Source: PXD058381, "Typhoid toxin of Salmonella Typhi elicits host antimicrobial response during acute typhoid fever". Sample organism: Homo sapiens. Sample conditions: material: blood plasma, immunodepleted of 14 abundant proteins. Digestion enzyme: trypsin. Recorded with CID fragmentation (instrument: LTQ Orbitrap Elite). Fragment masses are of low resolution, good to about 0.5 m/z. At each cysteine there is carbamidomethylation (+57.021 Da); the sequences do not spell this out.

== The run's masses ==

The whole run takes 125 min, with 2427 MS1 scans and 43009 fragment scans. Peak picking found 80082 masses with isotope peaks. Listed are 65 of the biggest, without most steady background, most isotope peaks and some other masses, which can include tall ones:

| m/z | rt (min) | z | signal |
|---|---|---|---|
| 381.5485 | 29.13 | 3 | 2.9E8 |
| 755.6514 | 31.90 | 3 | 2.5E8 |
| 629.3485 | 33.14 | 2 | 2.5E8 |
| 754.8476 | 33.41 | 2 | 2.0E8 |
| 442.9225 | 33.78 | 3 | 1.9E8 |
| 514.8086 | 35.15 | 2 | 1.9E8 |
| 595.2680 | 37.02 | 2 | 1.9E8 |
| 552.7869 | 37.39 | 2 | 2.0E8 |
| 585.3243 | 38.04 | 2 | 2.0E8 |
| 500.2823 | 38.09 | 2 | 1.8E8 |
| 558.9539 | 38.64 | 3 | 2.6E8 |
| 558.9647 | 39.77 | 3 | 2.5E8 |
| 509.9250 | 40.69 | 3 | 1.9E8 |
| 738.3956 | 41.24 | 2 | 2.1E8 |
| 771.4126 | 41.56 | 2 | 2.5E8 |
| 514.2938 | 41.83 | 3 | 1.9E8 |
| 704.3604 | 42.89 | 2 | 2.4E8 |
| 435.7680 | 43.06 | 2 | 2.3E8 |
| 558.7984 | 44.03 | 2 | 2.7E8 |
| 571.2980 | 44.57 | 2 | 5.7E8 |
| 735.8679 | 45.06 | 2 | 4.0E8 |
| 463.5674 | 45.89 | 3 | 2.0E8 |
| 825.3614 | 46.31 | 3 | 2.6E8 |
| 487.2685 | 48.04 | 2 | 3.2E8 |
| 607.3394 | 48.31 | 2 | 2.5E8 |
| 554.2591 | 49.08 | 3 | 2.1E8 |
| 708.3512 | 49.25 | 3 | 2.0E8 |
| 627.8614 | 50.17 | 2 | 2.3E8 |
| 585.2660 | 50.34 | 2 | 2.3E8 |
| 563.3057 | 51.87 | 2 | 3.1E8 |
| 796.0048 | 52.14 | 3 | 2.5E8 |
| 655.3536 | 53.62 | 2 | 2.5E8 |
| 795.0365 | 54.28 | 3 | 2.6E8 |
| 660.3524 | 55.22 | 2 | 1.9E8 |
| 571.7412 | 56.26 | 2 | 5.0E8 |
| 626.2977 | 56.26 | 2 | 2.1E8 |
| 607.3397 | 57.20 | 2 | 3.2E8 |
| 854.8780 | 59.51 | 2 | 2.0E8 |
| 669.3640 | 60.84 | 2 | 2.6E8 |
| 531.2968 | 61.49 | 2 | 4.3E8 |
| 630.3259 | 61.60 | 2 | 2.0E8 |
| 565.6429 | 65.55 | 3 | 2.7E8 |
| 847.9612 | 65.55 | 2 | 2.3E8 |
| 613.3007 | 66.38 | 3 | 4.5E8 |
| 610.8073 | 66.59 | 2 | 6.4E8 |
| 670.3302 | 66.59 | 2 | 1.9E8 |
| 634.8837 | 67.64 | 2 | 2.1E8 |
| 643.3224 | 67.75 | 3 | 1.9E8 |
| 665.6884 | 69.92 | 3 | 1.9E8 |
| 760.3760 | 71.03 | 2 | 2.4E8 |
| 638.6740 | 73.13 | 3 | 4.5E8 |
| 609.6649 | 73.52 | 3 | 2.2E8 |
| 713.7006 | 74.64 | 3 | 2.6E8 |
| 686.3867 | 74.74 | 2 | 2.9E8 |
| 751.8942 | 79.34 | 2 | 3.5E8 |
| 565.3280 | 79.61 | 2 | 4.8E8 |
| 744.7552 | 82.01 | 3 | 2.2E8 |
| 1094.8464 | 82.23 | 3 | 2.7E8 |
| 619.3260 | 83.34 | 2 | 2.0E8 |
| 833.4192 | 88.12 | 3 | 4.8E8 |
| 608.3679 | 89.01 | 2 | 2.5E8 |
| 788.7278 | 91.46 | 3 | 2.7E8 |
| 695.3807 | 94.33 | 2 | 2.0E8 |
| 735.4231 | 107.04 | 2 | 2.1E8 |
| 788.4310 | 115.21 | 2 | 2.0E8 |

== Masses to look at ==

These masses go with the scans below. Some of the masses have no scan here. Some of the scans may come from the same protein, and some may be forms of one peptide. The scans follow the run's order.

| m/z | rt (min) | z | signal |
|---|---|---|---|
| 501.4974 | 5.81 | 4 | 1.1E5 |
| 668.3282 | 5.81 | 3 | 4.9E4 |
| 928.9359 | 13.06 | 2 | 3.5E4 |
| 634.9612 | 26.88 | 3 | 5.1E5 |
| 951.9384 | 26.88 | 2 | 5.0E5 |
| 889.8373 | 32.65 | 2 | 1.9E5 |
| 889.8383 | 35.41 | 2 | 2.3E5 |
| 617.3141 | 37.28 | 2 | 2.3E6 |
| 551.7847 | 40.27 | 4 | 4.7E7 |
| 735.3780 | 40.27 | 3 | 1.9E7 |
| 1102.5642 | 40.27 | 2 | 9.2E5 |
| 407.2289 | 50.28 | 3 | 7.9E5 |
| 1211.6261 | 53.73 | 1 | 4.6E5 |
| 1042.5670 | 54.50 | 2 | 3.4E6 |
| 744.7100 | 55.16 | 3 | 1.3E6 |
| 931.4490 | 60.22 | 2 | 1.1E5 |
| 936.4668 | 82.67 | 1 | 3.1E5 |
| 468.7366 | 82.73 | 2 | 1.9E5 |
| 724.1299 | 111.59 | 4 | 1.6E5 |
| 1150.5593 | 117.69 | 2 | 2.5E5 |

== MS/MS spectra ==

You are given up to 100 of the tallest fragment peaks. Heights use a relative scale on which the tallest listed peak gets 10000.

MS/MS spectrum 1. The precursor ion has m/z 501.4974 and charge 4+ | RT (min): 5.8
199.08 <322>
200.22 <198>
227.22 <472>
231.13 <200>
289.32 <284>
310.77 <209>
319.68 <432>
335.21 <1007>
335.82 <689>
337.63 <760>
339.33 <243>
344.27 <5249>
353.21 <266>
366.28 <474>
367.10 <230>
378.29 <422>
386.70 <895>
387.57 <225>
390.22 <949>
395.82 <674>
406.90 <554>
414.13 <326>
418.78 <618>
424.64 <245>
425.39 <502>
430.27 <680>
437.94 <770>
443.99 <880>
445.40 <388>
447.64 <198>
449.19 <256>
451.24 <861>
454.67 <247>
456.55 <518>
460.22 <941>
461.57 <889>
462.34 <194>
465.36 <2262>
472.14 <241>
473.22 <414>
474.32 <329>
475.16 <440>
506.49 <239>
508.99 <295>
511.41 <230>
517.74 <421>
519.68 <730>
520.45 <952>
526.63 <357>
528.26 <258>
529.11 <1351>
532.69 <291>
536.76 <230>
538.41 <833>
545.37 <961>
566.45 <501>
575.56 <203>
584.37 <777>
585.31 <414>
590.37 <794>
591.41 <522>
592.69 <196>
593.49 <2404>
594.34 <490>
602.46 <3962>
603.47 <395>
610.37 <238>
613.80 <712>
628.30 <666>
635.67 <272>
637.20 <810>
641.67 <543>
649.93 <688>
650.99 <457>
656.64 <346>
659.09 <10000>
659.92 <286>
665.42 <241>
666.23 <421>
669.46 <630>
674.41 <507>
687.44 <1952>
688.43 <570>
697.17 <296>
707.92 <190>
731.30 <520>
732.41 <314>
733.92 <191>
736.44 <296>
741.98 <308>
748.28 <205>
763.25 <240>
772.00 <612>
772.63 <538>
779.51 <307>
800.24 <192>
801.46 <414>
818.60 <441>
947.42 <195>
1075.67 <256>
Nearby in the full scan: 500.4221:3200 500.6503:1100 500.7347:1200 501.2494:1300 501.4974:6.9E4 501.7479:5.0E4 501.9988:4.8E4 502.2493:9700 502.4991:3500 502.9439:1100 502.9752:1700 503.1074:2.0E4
Peptide candidates:
* KATEDEGSEQKIPEATNR (0.99)
Protein: Antithrombin-III (SERPINC1, P01008)
Explained peaks:
- 289.32: y2
- 344.27: y6^2
- 390.22: y3
- 430.27: b4
- 443.99: y12^3
- 529.11: y9^2
- 538.41: b10^2
- 545.37: b5
- 590.37: y5
- 593.49: y10^2 or b11-18^2
- 602.46: b11^2
- 637.20: y11^2
- 659.09: b12^2
- 665.42: y12^2
- 669.46: y6-18
- 674.41: b6
- 687.44: y6
- 688.43: y6 isotope
- 772.00: b14^2
- 801.46: b8-17
- 947.42: b9

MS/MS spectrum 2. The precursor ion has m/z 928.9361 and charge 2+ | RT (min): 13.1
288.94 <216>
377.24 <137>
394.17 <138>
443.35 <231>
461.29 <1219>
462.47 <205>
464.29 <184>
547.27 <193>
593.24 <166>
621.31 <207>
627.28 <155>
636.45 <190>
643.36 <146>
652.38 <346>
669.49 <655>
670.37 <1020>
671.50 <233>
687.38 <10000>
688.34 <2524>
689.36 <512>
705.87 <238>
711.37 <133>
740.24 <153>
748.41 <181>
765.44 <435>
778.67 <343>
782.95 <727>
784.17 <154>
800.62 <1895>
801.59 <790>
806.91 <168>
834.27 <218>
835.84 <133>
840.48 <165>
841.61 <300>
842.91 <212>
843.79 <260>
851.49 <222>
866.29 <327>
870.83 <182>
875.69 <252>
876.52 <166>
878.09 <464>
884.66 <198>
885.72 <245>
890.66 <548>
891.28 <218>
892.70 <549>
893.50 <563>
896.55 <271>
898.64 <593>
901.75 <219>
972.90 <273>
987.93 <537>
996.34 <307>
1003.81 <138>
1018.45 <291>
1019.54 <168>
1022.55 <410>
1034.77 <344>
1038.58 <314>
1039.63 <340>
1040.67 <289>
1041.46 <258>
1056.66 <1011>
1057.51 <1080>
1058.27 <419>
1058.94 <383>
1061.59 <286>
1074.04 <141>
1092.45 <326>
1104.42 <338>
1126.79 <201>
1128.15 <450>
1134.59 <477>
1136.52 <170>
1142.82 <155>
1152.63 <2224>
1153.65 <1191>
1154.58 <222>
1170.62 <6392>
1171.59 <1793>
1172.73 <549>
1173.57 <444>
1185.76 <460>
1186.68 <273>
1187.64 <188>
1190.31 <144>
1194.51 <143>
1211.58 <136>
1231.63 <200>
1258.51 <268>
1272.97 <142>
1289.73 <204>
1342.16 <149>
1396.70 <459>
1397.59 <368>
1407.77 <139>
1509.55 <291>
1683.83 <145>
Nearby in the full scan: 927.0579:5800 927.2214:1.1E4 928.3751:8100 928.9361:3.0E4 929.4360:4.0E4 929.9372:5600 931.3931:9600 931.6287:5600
Peptide candidates:
* ATED[-18.0106]EGSEQKIPEATNR (0.60)
* ATEDE[-18.0106]GSEQKIPEATNR (0.10)
* ATEDEGS[-18.0106]EQKIPEATNR (0.05)
These differ only in where the modification sits.
Protein: Antithrombin-III (SERPINC1, P01008), if the peptide is right
Explained peaks under the best match:
- 443.35: y4-18
- 461.29: y4
- 462.47: y4 isotope
- 669.49: y6-18
- 670.37: y6-17
- 671.50: y6-17 isotope
- 687.38: y6
- 688.34: y6 isotope
- 800.62: y7
- 801.59: y7 isotope
- 893.50: y16^2
- 1038.58: y9-18
- 1056.66: y9
- 1057.51: b10
- 1152.63: b11-18
- 1153.65: b11-18 isotope
- 1170.62: b11
- 1171.59: b11 isotope
- 1185.76: y10
- 1186.68: y10 isotope
- 1396.70: b13
- 1397.59: b13 isotope

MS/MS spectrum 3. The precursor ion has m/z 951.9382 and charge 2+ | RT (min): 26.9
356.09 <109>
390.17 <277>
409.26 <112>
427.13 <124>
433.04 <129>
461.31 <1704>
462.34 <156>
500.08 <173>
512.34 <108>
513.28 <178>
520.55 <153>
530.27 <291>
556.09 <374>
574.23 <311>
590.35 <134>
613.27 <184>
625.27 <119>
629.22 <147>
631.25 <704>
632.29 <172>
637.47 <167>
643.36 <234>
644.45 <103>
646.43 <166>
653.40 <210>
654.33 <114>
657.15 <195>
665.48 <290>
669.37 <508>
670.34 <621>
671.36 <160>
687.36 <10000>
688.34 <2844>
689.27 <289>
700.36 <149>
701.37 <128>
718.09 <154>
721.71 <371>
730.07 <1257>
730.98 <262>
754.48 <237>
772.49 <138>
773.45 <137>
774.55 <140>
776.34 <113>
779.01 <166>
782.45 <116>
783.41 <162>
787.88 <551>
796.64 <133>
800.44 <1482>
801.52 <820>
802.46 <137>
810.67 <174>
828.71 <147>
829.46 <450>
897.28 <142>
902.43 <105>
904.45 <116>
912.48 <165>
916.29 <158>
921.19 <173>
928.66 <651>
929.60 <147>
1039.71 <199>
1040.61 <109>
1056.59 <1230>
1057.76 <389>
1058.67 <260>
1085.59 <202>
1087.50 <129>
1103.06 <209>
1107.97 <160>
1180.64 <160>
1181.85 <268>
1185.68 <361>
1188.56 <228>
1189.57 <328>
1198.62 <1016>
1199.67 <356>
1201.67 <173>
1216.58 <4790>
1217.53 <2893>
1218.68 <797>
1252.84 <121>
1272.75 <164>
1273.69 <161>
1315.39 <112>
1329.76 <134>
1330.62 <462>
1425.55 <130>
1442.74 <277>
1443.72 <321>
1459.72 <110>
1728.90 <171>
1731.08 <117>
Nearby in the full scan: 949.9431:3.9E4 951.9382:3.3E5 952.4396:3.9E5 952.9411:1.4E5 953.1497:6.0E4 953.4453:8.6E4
Relative to scan 1, the neutral mass is about 100.10 Da lighter. Recurring here: scan 1's y3, y6 and y12^2. Moved by the same mass: scan 1's b6 to 574.23 (b5 here).
Peptide candidates:
* [+27.9949]-ATEDEGSEQKIPEATNR (0.85)
Protein: Antithrombin-III (SERPINC1, P01008)
Explained peaks:
- 390.17: y3
- 461.31: y4
- 462.34: y4 isotope
- 556.09: b5-18
- 574.23: b5
- 631.25: b6
- 632.29: b6 isotope
- 665.48: y12^2
- 669.37: y6-18
- 670.34: y6-17
- 671.36: y6-17 isotope
- 687.36: y6
- 688.34: y6 isotope
- 730.07: y13^2
- 787.88: y14^2
- 800.44: y7
- 801.52: y7 isotope
- 829.46: b8-18
- 928.66: y8
- 929.60: y8 isotope
- 1056.59: y9
- 1057.76: y9 isotope
- 1085.59: b10-18
- 1185.68: y10
- 1188.56: a11
- 1198.62: b11-18
- 1216.58: b11
- 1217.53: b11 isotope
- 1442.74: b13

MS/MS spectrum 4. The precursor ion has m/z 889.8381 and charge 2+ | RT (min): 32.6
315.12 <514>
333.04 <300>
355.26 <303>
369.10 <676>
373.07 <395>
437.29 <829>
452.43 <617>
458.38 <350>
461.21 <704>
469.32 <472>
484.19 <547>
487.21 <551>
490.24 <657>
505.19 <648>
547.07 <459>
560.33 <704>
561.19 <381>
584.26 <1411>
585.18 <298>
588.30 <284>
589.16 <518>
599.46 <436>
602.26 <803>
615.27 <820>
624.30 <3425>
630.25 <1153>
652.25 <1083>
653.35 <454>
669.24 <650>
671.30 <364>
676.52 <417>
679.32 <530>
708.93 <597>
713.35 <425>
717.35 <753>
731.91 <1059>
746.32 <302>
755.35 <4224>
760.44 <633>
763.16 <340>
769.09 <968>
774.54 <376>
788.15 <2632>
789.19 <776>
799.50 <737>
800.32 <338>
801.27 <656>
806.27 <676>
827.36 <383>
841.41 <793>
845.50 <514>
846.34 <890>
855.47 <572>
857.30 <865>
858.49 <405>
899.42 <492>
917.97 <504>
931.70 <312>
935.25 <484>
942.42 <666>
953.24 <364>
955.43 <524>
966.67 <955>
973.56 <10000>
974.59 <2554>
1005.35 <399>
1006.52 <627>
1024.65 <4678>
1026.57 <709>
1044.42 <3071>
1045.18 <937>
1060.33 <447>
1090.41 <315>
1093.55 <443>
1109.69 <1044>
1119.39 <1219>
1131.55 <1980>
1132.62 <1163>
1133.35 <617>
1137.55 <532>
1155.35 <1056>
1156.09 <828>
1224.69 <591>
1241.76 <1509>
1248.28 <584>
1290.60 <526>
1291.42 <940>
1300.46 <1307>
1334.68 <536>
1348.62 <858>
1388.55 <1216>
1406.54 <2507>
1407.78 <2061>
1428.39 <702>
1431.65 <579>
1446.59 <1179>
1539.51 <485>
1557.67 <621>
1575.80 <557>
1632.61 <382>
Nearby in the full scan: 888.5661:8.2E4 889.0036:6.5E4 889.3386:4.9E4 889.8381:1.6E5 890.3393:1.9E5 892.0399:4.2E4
Peptide candidates:
* ADGES[+27.9949]CSASMMYQEGK (0.80)
* [+27.9949]-ADGESCSASMMYQEGK (0.10)
These differ only in where the modification sits.
Protein: Antithrombin-III (SERPINC1, P01008)
Explained peaks under the best match:
- 315.12: y3-18
- 333.04: y3
- 355.26: b4-18
- 373.07: b4
- 461.21: y4
- 487.21: y8^2
- 624.30: y5
- 630.25: b6-18
- 717.35: b7-18
- 755.35: y6
- 806.27: b8
- 955.43: y8-18
- 973.56: y8
- 974.59: y8 isotope
- 1044.42: y9
- 1131.55: y10
- 1132.62: y10 isotope
- 1155.35: b11
- 1291.42: y11
- 1300.46: b12-18
- 1388.55: y12-18
- 1406.54: y12
- 1446.59: b13
- 1632.61: b15

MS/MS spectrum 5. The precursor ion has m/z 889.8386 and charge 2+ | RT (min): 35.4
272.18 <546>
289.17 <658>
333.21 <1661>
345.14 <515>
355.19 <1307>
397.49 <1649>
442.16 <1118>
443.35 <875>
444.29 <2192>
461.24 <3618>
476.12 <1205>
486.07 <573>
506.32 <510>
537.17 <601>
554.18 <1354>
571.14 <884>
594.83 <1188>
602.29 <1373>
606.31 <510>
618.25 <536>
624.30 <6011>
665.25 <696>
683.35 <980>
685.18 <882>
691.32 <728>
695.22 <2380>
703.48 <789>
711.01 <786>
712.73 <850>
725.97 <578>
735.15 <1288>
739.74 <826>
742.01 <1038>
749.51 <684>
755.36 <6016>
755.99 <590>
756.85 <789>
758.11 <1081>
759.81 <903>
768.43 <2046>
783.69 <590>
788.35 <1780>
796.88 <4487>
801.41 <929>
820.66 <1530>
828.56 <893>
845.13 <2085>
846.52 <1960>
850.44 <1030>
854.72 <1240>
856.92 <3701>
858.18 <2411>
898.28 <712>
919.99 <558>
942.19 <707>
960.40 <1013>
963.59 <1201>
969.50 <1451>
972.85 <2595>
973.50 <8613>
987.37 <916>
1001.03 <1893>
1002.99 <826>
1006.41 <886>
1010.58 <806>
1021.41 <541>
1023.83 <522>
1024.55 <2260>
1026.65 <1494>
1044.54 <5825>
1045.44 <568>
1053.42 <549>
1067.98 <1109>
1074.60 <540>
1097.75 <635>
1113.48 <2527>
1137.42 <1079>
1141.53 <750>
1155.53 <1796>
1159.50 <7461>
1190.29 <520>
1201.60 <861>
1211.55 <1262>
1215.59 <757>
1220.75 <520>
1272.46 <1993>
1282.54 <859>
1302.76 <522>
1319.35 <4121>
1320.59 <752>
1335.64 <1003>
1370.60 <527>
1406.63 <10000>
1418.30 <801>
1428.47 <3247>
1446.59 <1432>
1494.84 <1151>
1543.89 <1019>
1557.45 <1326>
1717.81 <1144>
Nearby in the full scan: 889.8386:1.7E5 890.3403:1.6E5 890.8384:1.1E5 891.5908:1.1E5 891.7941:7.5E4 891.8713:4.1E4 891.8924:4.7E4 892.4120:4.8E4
Peptide candidates:
* ADGESCS[+27.9949]ASMMYQEGK (0.90)
Protein: Antithrombin-III (SERPINC1, P01008)
Explained peaks:
- 333.21: y3
- 345.14: a4
- 355.19: b4-18
- 442.16: b5-18
- 444.29: y4-17
- 461.24: y4
- 602.29: b6-18
- 606.31: y5-18
- 624.30: y5
- 735.15: b7
- 755.36: y6
- 768.43: y13^2
- 796.88: y14^2
- 973.50: y8
- 1006.41: b10-18
- 1024.55: b10
- 1044.54: y9
- 1045.44: y9 isotope
- 1137.42: b11-18
- 1141.53: y10-18
- 1155.53: b11
- 1159.50: y10
- 1319.35: y11
- 1406.63: y12
- 1428.47: b13-18
- 1446.59: b13
- 1557.45: b14-18

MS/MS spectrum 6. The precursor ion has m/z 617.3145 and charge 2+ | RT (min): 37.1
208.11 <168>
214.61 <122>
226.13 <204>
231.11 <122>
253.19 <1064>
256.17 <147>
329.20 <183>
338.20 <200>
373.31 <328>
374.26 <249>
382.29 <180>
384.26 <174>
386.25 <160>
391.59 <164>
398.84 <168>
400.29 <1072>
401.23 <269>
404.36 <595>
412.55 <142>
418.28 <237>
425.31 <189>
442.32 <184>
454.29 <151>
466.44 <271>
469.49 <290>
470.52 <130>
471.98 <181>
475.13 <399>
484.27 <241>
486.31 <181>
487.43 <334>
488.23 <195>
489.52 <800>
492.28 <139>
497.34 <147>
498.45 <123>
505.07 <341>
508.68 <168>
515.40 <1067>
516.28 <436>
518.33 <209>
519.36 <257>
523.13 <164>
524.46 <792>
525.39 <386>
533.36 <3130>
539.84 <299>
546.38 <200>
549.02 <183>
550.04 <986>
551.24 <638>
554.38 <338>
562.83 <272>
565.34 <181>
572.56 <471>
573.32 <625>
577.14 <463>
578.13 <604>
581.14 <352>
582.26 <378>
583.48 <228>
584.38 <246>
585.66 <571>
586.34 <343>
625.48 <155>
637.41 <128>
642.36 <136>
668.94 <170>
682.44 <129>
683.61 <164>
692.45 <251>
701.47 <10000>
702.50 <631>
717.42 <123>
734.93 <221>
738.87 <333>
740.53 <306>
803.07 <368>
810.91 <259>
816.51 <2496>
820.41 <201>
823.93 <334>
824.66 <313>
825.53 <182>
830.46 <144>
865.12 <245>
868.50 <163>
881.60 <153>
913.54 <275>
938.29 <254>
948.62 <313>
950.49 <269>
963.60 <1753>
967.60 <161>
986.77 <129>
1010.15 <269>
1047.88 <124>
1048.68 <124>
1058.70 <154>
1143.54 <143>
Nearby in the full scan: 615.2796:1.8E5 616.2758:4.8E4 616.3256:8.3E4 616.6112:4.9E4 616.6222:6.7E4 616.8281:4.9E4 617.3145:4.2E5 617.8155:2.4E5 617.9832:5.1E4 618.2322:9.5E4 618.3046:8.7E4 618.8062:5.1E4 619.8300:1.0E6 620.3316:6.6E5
Peptide candidates:
* [+27.9949]-NKFDPSLTQR (0.85)
Protein: Alpha-2-antiplasmin (SERPINF2, P08697)
Explained peaks:
- 253.19: b2-18
- 400.29: b3-18
- 404.36: y3
- 418.28: b3
- 515.40: b4-18
- 533.36: b4
- 546.38: y9^2
- 586.34: y5-18
- 701.47: y6
- 702.50: y6 isotope
- 816.51: y7
- 913.54: b8-18
- 963.60: y8

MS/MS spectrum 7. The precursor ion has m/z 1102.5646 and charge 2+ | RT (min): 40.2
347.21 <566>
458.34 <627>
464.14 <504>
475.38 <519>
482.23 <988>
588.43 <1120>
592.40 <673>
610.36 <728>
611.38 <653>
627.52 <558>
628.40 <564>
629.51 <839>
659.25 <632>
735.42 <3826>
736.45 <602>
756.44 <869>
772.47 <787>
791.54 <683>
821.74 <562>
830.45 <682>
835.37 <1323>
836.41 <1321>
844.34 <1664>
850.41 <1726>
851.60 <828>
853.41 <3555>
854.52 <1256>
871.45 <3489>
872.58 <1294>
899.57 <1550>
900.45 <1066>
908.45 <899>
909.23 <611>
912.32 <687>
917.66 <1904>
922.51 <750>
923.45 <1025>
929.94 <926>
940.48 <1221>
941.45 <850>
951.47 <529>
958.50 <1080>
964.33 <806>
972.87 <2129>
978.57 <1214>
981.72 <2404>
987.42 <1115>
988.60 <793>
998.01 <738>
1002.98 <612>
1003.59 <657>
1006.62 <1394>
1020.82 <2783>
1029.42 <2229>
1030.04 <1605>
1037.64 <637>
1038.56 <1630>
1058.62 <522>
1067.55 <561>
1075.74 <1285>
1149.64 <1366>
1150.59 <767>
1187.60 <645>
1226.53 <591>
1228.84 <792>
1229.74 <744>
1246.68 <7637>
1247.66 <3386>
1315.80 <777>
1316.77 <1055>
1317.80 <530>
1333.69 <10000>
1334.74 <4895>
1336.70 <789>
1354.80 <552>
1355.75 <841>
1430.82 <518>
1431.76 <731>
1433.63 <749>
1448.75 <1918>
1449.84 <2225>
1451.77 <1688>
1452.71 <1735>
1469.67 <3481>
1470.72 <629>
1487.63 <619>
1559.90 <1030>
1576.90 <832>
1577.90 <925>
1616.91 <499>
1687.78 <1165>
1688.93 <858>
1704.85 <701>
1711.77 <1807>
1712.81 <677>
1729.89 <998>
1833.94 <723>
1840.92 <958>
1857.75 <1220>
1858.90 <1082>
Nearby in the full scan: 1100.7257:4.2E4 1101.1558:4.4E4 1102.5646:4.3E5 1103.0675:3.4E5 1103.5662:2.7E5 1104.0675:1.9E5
Peptide candidates:
* ELKEQQDSPGNKDFLQSLK (0.99)
Protein: Alpha-2-antiplasmin (SERPINF2, P08697)
Explained peaks:
- 347.21: y3
- 458.34: y4-17
- 475.38: y4
- 482.23: b4-18
- 588.43: y5
- 610.36: b5-18
- 628.40: b5
- 735.42: y6
- 736.45: y6 isotope
- 756.44: b6
- 850.41: y7
- 851.60: y7 isotope
- 853.41: b7-18 or y15^2
- 871.45: b7
- 872.58: b7 isotope
- 908.45: y16-18^2
- 917.66: y16^2
- 940.48: b8-18
- 958.50: b8
- 978.57: y8
- 981.72: y17^2
- 1149.64: y10
- 1150.59: y10 isotope
- 1226.53: b11
- 1246.68: y11
- 1247.66: y11 isotope
- 1315.80: y12-18
- 1316.77: y12-17
- 1317.80: y12-17 isotope
- 1333.69: y12
- 1334.74: y12 isotope
- 1336.70: b12-18
- 1354.80: b12
- 1430.82: y13-18
- 1431.76: y13-17
- 1448.75: y13
- 1451.77: b13-18
- 1452.71: b13-17
- 1469.67: b13
- 1470.72: b13 isotope
- 1576.90: y14
- 1577.90: y14 isotope
- 1687.78: y15-17
- 1688.93: y15-17 isotope
- 1704.85: y15
- 1711.77: b15-18
- 1729.89: b15
- 1833.94: y16
- 1840.92: b16-17
- 1857.75: b16
- 1858.90: b16 isotope

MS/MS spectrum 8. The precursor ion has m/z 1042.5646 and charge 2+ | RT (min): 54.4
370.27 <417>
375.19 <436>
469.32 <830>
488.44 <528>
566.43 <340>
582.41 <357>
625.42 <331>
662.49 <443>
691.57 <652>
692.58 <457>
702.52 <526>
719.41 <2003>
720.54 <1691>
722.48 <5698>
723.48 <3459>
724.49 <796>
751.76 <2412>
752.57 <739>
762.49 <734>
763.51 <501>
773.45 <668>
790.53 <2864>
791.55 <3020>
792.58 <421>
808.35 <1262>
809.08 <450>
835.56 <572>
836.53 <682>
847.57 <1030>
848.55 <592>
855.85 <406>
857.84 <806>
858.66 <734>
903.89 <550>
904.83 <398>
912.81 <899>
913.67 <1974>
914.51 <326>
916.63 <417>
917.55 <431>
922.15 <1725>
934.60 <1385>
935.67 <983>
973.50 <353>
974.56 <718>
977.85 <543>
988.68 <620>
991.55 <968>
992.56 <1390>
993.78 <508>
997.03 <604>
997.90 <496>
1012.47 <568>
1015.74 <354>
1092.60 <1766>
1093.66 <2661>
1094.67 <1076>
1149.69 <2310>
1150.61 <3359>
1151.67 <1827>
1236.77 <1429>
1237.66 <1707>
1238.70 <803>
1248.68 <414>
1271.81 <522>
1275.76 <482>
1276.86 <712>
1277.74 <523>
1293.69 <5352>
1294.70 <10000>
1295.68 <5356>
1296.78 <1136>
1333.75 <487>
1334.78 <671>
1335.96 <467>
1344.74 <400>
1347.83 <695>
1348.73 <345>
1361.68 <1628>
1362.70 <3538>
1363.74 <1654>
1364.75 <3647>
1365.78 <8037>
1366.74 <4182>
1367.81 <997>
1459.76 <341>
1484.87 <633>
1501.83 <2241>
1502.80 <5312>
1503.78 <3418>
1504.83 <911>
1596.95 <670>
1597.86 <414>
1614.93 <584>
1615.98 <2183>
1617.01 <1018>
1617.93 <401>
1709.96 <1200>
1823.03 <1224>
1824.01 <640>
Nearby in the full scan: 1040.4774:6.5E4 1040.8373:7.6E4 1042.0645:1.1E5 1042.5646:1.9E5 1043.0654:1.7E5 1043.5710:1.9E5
Peptide candidates: unidentified

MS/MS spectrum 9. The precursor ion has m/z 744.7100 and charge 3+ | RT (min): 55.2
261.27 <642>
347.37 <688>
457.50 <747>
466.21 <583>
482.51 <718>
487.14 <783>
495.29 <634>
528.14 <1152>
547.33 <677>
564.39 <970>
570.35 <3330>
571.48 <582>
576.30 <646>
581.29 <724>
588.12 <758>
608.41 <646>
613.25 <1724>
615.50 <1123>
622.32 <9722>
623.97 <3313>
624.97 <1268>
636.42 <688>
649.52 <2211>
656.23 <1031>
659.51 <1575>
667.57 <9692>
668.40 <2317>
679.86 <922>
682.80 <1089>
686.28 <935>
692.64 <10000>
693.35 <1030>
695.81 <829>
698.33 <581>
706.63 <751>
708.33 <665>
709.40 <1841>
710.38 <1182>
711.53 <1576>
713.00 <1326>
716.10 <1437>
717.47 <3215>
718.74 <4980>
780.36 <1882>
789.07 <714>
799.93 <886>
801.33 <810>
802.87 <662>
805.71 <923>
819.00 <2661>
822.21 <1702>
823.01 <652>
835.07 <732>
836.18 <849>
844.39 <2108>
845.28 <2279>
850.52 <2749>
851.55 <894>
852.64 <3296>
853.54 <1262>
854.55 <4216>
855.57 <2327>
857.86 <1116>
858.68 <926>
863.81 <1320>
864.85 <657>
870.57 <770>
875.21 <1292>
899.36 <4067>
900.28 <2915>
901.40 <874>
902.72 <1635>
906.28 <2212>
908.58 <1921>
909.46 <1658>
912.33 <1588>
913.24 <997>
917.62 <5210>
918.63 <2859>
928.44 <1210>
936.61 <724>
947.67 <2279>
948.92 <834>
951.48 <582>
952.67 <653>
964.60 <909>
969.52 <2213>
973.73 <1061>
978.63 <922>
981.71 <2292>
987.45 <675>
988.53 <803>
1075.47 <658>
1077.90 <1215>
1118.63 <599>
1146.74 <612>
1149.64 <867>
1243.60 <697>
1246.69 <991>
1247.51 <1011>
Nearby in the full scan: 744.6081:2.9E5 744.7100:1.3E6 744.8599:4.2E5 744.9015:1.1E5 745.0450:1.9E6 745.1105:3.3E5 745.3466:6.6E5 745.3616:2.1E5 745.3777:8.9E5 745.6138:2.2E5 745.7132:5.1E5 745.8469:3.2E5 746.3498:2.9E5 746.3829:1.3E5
Against scan 7, this peptide measures about 27.99 Da heavier. The peaks in common include that scan's y3, y7, y8, y10, y11, y16^2 and y17^2. Moved by the same mass: scan 7's b5 to 656.23, b7 to 899.36.
Peptide candidates:
* [+27.9949]-ELKEQQDSPGNKDFLQSLK (0.80)
Protein: Alpha-2-antiplasmin (SERPINF2, P08697), if the peptide is right
Explained peaks:
- 347.37: y3
- 528.14: b4
- 570.35: y5-18 or b10^2
- 623.97: y11^2
- 656.23: b5
- 667.57: y12^2
- 692.64: y18^3
- 717.47: y6-18
- 789.07: y14^2
- 850.52: y7
- 851.55: y7 isotope
- 852.64: y15^2
- 870.57: b15-18^2
- 899.36: b7
- 900.28: b7 isotope
- 917.62: y16^2
- 978.63: y8
- 981.71: y17^2
- 1149.64: y10
- 1246.69: y11

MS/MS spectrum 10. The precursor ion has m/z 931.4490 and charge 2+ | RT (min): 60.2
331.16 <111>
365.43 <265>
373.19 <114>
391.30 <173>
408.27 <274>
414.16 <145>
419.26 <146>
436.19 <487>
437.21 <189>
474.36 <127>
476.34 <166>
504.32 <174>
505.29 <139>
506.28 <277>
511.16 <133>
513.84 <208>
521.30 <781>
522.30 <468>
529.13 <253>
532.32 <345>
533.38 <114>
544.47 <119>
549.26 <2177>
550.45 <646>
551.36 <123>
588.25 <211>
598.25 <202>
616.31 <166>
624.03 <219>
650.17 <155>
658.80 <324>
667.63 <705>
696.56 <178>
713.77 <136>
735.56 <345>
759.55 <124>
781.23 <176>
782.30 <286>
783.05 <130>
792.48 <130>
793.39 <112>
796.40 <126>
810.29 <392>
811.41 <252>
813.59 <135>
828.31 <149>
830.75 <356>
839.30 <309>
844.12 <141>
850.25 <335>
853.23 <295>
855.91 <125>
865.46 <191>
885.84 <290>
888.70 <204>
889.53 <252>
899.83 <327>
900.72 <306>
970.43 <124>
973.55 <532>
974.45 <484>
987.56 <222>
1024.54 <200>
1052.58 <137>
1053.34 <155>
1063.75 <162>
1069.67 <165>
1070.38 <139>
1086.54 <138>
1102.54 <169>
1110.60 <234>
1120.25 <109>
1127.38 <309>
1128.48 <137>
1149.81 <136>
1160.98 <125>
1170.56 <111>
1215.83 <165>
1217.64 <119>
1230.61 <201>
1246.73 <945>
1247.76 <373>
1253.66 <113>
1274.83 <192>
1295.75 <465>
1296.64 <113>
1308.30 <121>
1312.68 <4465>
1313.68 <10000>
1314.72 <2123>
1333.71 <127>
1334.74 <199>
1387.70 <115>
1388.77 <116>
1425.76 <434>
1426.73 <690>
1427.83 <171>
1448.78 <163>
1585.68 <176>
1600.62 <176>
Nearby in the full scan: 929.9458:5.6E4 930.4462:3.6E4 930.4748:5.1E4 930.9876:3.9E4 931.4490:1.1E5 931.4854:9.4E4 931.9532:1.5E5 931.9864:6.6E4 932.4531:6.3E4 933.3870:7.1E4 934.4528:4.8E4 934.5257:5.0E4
Peptide candidates:
* [+27.9949]-EQQDSPGNKDFLQSLK (0.40)
Protein: Alpha-2-antiplasmin (SERPINF2, P08697), if the peptide is right
Explained peaks:
- 529.13: b4
- 598.25: b5-18
- 624.03: y11^2
- 667.63: y12^2
- 735.56: y6
- 1110.60: b10-17
- 1127.38: b10
- 1128.48: b10 isotope
- 1246.73: y11
- 1247.76: y11 isotope

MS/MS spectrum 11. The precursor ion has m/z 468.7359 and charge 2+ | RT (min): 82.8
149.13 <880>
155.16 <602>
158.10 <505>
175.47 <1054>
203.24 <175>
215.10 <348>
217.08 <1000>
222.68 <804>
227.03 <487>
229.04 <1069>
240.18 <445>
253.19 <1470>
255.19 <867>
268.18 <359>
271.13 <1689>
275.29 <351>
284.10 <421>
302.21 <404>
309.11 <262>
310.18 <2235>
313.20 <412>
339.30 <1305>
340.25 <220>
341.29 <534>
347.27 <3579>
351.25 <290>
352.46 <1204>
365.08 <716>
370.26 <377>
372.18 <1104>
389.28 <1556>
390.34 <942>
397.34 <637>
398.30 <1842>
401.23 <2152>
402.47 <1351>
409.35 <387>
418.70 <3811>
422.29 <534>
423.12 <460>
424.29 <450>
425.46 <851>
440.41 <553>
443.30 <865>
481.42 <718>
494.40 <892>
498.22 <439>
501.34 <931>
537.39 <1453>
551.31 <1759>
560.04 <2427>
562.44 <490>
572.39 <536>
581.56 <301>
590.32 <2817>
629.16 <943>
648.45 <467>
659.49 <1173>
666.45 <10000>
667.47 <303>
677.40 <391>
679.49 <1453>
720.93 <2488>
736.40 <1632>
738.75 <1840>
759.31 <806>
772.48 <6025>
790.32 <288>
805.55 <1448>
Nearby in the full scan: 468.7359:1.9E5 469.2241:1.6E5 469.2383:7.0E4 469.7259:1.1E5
Peptide candidates:
* [+27.9949]-IEDGFSLK (0.85)
Protein: Antithrombin-III (SERPINC1, P01008)
Explained peaks:
- 253.19: b2-18
- 271.13: b2
- 347.27: y3
- 398.30: y7^2
- 443.30: b4
- 494.40: y4
- 551.31: y5
- 590.32: b5
- 648.45: y6-18
- 666.45: y6
- 667.47: y6 isotope
- 677.40: b6
- 772.48: b7-18
- 790.32: b7

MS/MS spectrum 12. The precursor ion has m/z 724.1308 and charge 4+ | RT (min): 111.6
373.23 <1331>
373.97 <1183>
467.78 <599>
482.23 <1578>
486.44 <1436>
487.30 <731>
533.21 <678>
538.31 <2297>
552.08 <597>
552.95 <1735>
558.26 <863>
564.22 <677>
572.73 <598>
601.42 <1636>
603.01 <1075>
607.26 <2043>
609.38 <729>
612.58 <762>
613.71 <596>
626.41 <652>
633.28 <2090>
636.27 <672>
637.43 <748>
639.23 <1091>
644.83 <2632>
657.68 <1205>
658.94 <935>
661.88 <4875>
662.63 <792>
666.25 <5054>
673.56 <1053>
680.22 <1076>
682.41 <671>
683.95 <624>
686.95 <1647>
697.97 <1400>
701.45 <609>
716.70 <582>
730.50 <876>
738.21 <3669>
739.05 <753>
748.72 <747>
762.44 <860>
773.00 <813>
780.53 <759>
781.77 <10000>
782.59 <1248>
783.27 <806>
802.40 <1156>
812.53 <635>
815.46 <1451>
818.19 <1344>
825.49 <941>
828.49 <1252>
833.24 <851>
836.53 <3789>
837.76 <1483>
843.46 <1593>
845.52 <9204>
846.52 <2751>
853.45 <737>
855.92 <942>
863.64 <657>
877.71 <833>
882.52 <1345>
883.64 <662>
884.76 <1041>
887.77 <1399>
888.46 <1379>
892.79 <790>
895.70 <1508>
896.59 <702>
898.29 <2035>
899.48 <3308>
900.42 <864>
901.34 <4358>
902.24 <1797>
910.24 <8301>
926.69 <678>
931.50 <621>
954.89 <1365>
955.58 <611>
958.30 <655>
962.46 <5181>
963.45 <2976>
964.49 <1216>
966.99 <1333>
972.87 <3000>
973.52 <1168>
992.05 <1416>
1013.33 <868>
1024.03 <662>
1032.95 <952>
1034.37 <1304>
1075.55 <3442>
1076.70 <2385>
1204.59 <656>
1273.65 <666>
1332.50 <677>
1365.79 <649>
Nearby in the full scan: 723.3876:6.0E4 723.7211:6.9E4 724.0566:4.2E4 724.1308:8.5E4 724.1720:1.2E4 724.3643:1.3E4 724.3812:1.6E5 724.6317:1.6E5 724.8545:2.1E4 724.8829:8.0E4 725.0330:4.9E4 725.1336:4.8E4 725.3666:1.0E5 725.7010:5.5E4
Peptide candidates:
* [+27.9949]-GFPIKEDFLEQSEQLFGAKPVSLTGK (0.45)
Protein: Alpha-2-antiplasmin (SERPINF2, P08697), if the peptide is right
Explained peaks:
- 538.31: b9^2
- 552.95: y11^2
- 603.01: b10^2
- 607.26: y17^3
- 609.38: y12^2
- 673.56: y13^2
- 682.41: b6-18
- 701.45: y7
- 738.21: y14^2
- 781.77: y15^2
- 812.53: y8-17
- 815.46: b7
- 845.52: y16^2
- 895.70: b15^2
- 910.24: y17^2
- 962.46: b8
- 963.45: b8 isotope
- 966.99: y18^2
- 1032.95: b18^2
- 1075.55: b9
- 1076.70: b9 isotope
- 1204.59: b10
- 1332.50: b11

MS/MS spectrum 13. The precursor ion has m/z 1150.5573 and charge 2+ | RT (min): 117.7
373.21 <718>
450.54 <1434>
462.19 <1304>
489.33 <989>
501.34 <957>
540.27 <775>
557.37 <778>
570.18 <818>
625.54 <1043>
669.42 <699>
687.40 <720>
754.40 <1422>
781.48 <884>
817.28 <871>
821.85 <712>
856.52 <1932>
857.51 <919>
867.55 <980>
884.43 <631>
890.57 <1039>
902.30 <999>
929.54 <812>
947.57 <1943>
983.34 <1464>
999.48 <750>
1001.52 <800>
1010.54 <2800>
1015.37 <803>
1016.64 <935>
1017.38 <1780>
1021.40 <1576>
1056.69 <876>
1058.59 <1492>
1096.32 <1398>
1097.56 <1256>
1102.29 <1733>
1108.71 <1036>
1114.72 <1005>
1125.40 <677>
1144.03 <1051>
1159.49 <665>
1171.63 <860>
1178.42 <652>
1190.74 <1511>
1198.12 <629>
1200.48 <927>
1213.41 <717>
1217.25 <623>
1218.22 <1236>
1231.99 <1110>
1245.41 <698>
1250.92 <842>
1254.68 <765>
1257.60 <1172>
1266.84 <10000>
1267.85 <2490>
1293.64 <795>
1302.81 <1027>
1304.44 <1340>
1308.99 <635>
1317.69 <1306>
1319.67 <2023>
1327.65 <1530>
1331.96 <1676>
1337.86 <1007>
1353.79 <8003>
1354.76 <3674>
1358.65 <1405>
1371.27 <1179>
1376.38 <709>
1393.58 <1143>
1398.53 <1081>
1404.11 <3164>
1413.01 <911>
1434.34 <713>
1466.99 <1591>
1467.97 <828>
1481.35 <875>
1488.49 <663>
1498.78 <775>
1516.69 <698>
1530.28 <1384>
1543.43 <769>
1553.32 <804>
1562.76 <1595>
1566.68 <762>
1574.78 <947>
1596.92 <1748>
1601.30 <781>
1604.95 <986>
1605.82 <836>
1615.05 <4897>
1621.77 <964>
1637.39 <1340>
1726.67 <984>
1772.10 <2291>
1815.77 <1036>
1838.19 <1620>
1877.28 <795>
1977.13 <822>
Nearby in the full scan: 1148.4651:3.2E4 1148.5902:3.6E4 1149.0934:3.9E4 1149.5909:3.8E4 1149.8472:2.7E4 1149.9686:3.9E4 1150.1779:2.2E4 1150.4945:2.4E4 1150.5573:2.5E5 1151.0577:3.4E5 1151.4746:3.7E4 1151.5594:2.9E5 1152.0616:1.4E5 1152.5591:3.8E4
Peptide candidates:
* NDN[+0.9840]DNIFLSPLSISTAFAMTK (0.30)
* N[+0.9840]DNDNIFLSPLSISTAFAMTK (0.25)
* NDNDN[+0.9840]IFLSPLSISTAFAMTK (0.25)
These differ only in where the modification sits.
Protein: Antithrombin-III (SERPINC1, P01008)
Explained peaks under the best match:
- 450.54: y4
- 557.37: b5-17
- 669.42: b6-18
- 687.40: b6
- 856.52: y8
- 857.51: y8 isotope
- 929.54: b8-18
- 947.57: b8
- 1016.64: b9-18
- 1056.69: y10
- 1114.72: b10-17
- 1266.84: y12
- 1267.85: y12 isotope
- 1353.79: y13
- 1354.76: y13 isotope
- 1466.99: y14
- 1467.97: y14 isotope
- 1596.92: y15-17
- 1615.05: b15-18

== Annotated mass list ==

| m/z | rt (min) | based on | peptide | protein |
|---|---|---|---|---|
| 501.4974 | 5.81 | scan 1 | KATEDEGSEQKIPEATNR | SERPINC1 |
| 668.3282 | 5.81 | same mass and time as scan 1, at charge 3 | KATEDEGSEQKIPEATNR | SERPINC1 |
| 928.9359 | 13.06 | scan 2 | ATED[-18.0106]EGSEQKIPEATNR (uncertain) | SERPINC1, if the peptide is right |
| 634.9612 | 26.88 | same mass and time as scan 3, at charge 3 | [+27.9949]-ATEDEGSEQKIPEATNR | SERPINC1 |
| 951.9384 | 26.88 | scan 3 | [+27.9949]-ATEDEGSEQKIPEATNR | SERPINC1 |
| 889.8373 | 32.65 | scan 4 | ADGES[+27.9949]CSASMMYQEGK (site uncertain) | SERPINC1 |
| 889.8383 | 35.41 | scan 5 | ADGESCS[+27.9949]ASMMYQEGK | SERPINC1 |
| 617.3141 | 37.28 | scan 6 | [+27.9949]-NKFDPSLTQR | SERPINF2 |
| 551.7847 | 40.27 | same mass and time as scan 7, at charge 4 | ELKEQQDSPGNKDFLQSLK | SERPINF2 |
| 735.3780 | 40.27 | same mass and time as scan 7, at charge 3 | ELKEQQDSPGNKDFLQSLK | SERPINF2 |
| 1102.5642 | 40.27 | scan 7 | ELKEQQDSPGNKDFLQSLK | SERPINF2 |
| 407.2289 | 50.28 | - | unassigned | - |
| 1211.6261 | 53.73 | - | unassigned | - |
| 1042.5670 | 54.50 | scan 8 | unassigned | - |
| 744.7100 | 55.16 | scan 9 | [+27.9949]-ELKEQQDSPGNKDFLQSLK (uncertain) | SERPINF2, if the peptide is right |
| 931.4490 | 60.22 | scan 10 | [+27.9949]-EQQDSPGNKDFLQSLK (only a guess) | SERPINF2, if the peptide is right |
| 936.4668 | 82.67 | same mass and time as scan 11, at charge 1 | [+27.9949]-IEDGFSLK | SERPINC1 |
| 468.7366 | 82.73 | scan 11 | [+27.9949]-IEDGFSLK | SERPINC1 |
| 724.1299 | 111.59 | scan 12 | [+27.9949]-GFPIKEDFLEQSEQLFGAKPVSLTGK (only a guess) | SERPINF2, if the peptide is right |
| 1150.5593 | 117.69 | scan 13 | NDN[+0.9840]DNIFLSPLSISTAFAMTK (site uncertain) | SERPINC1 |

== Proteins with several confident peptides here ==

- Scans 1, 3, 4, 5, 11 and 13: 5 peptides of Antithrombin-III (SERPINC1, P01008). These scans cover residues 61-78, 103-123, 274-289 and 357-364 of its 464 residues. Scan 2 may belong here too.
- Scans 6 and 7: 2 peptides of Alpha-2-antiplasmin (SERPINF2, P08697). These scans cover residues 243-252 and 443-461 of its 491 residues. Scans 9, 10 and 12 may belong here too.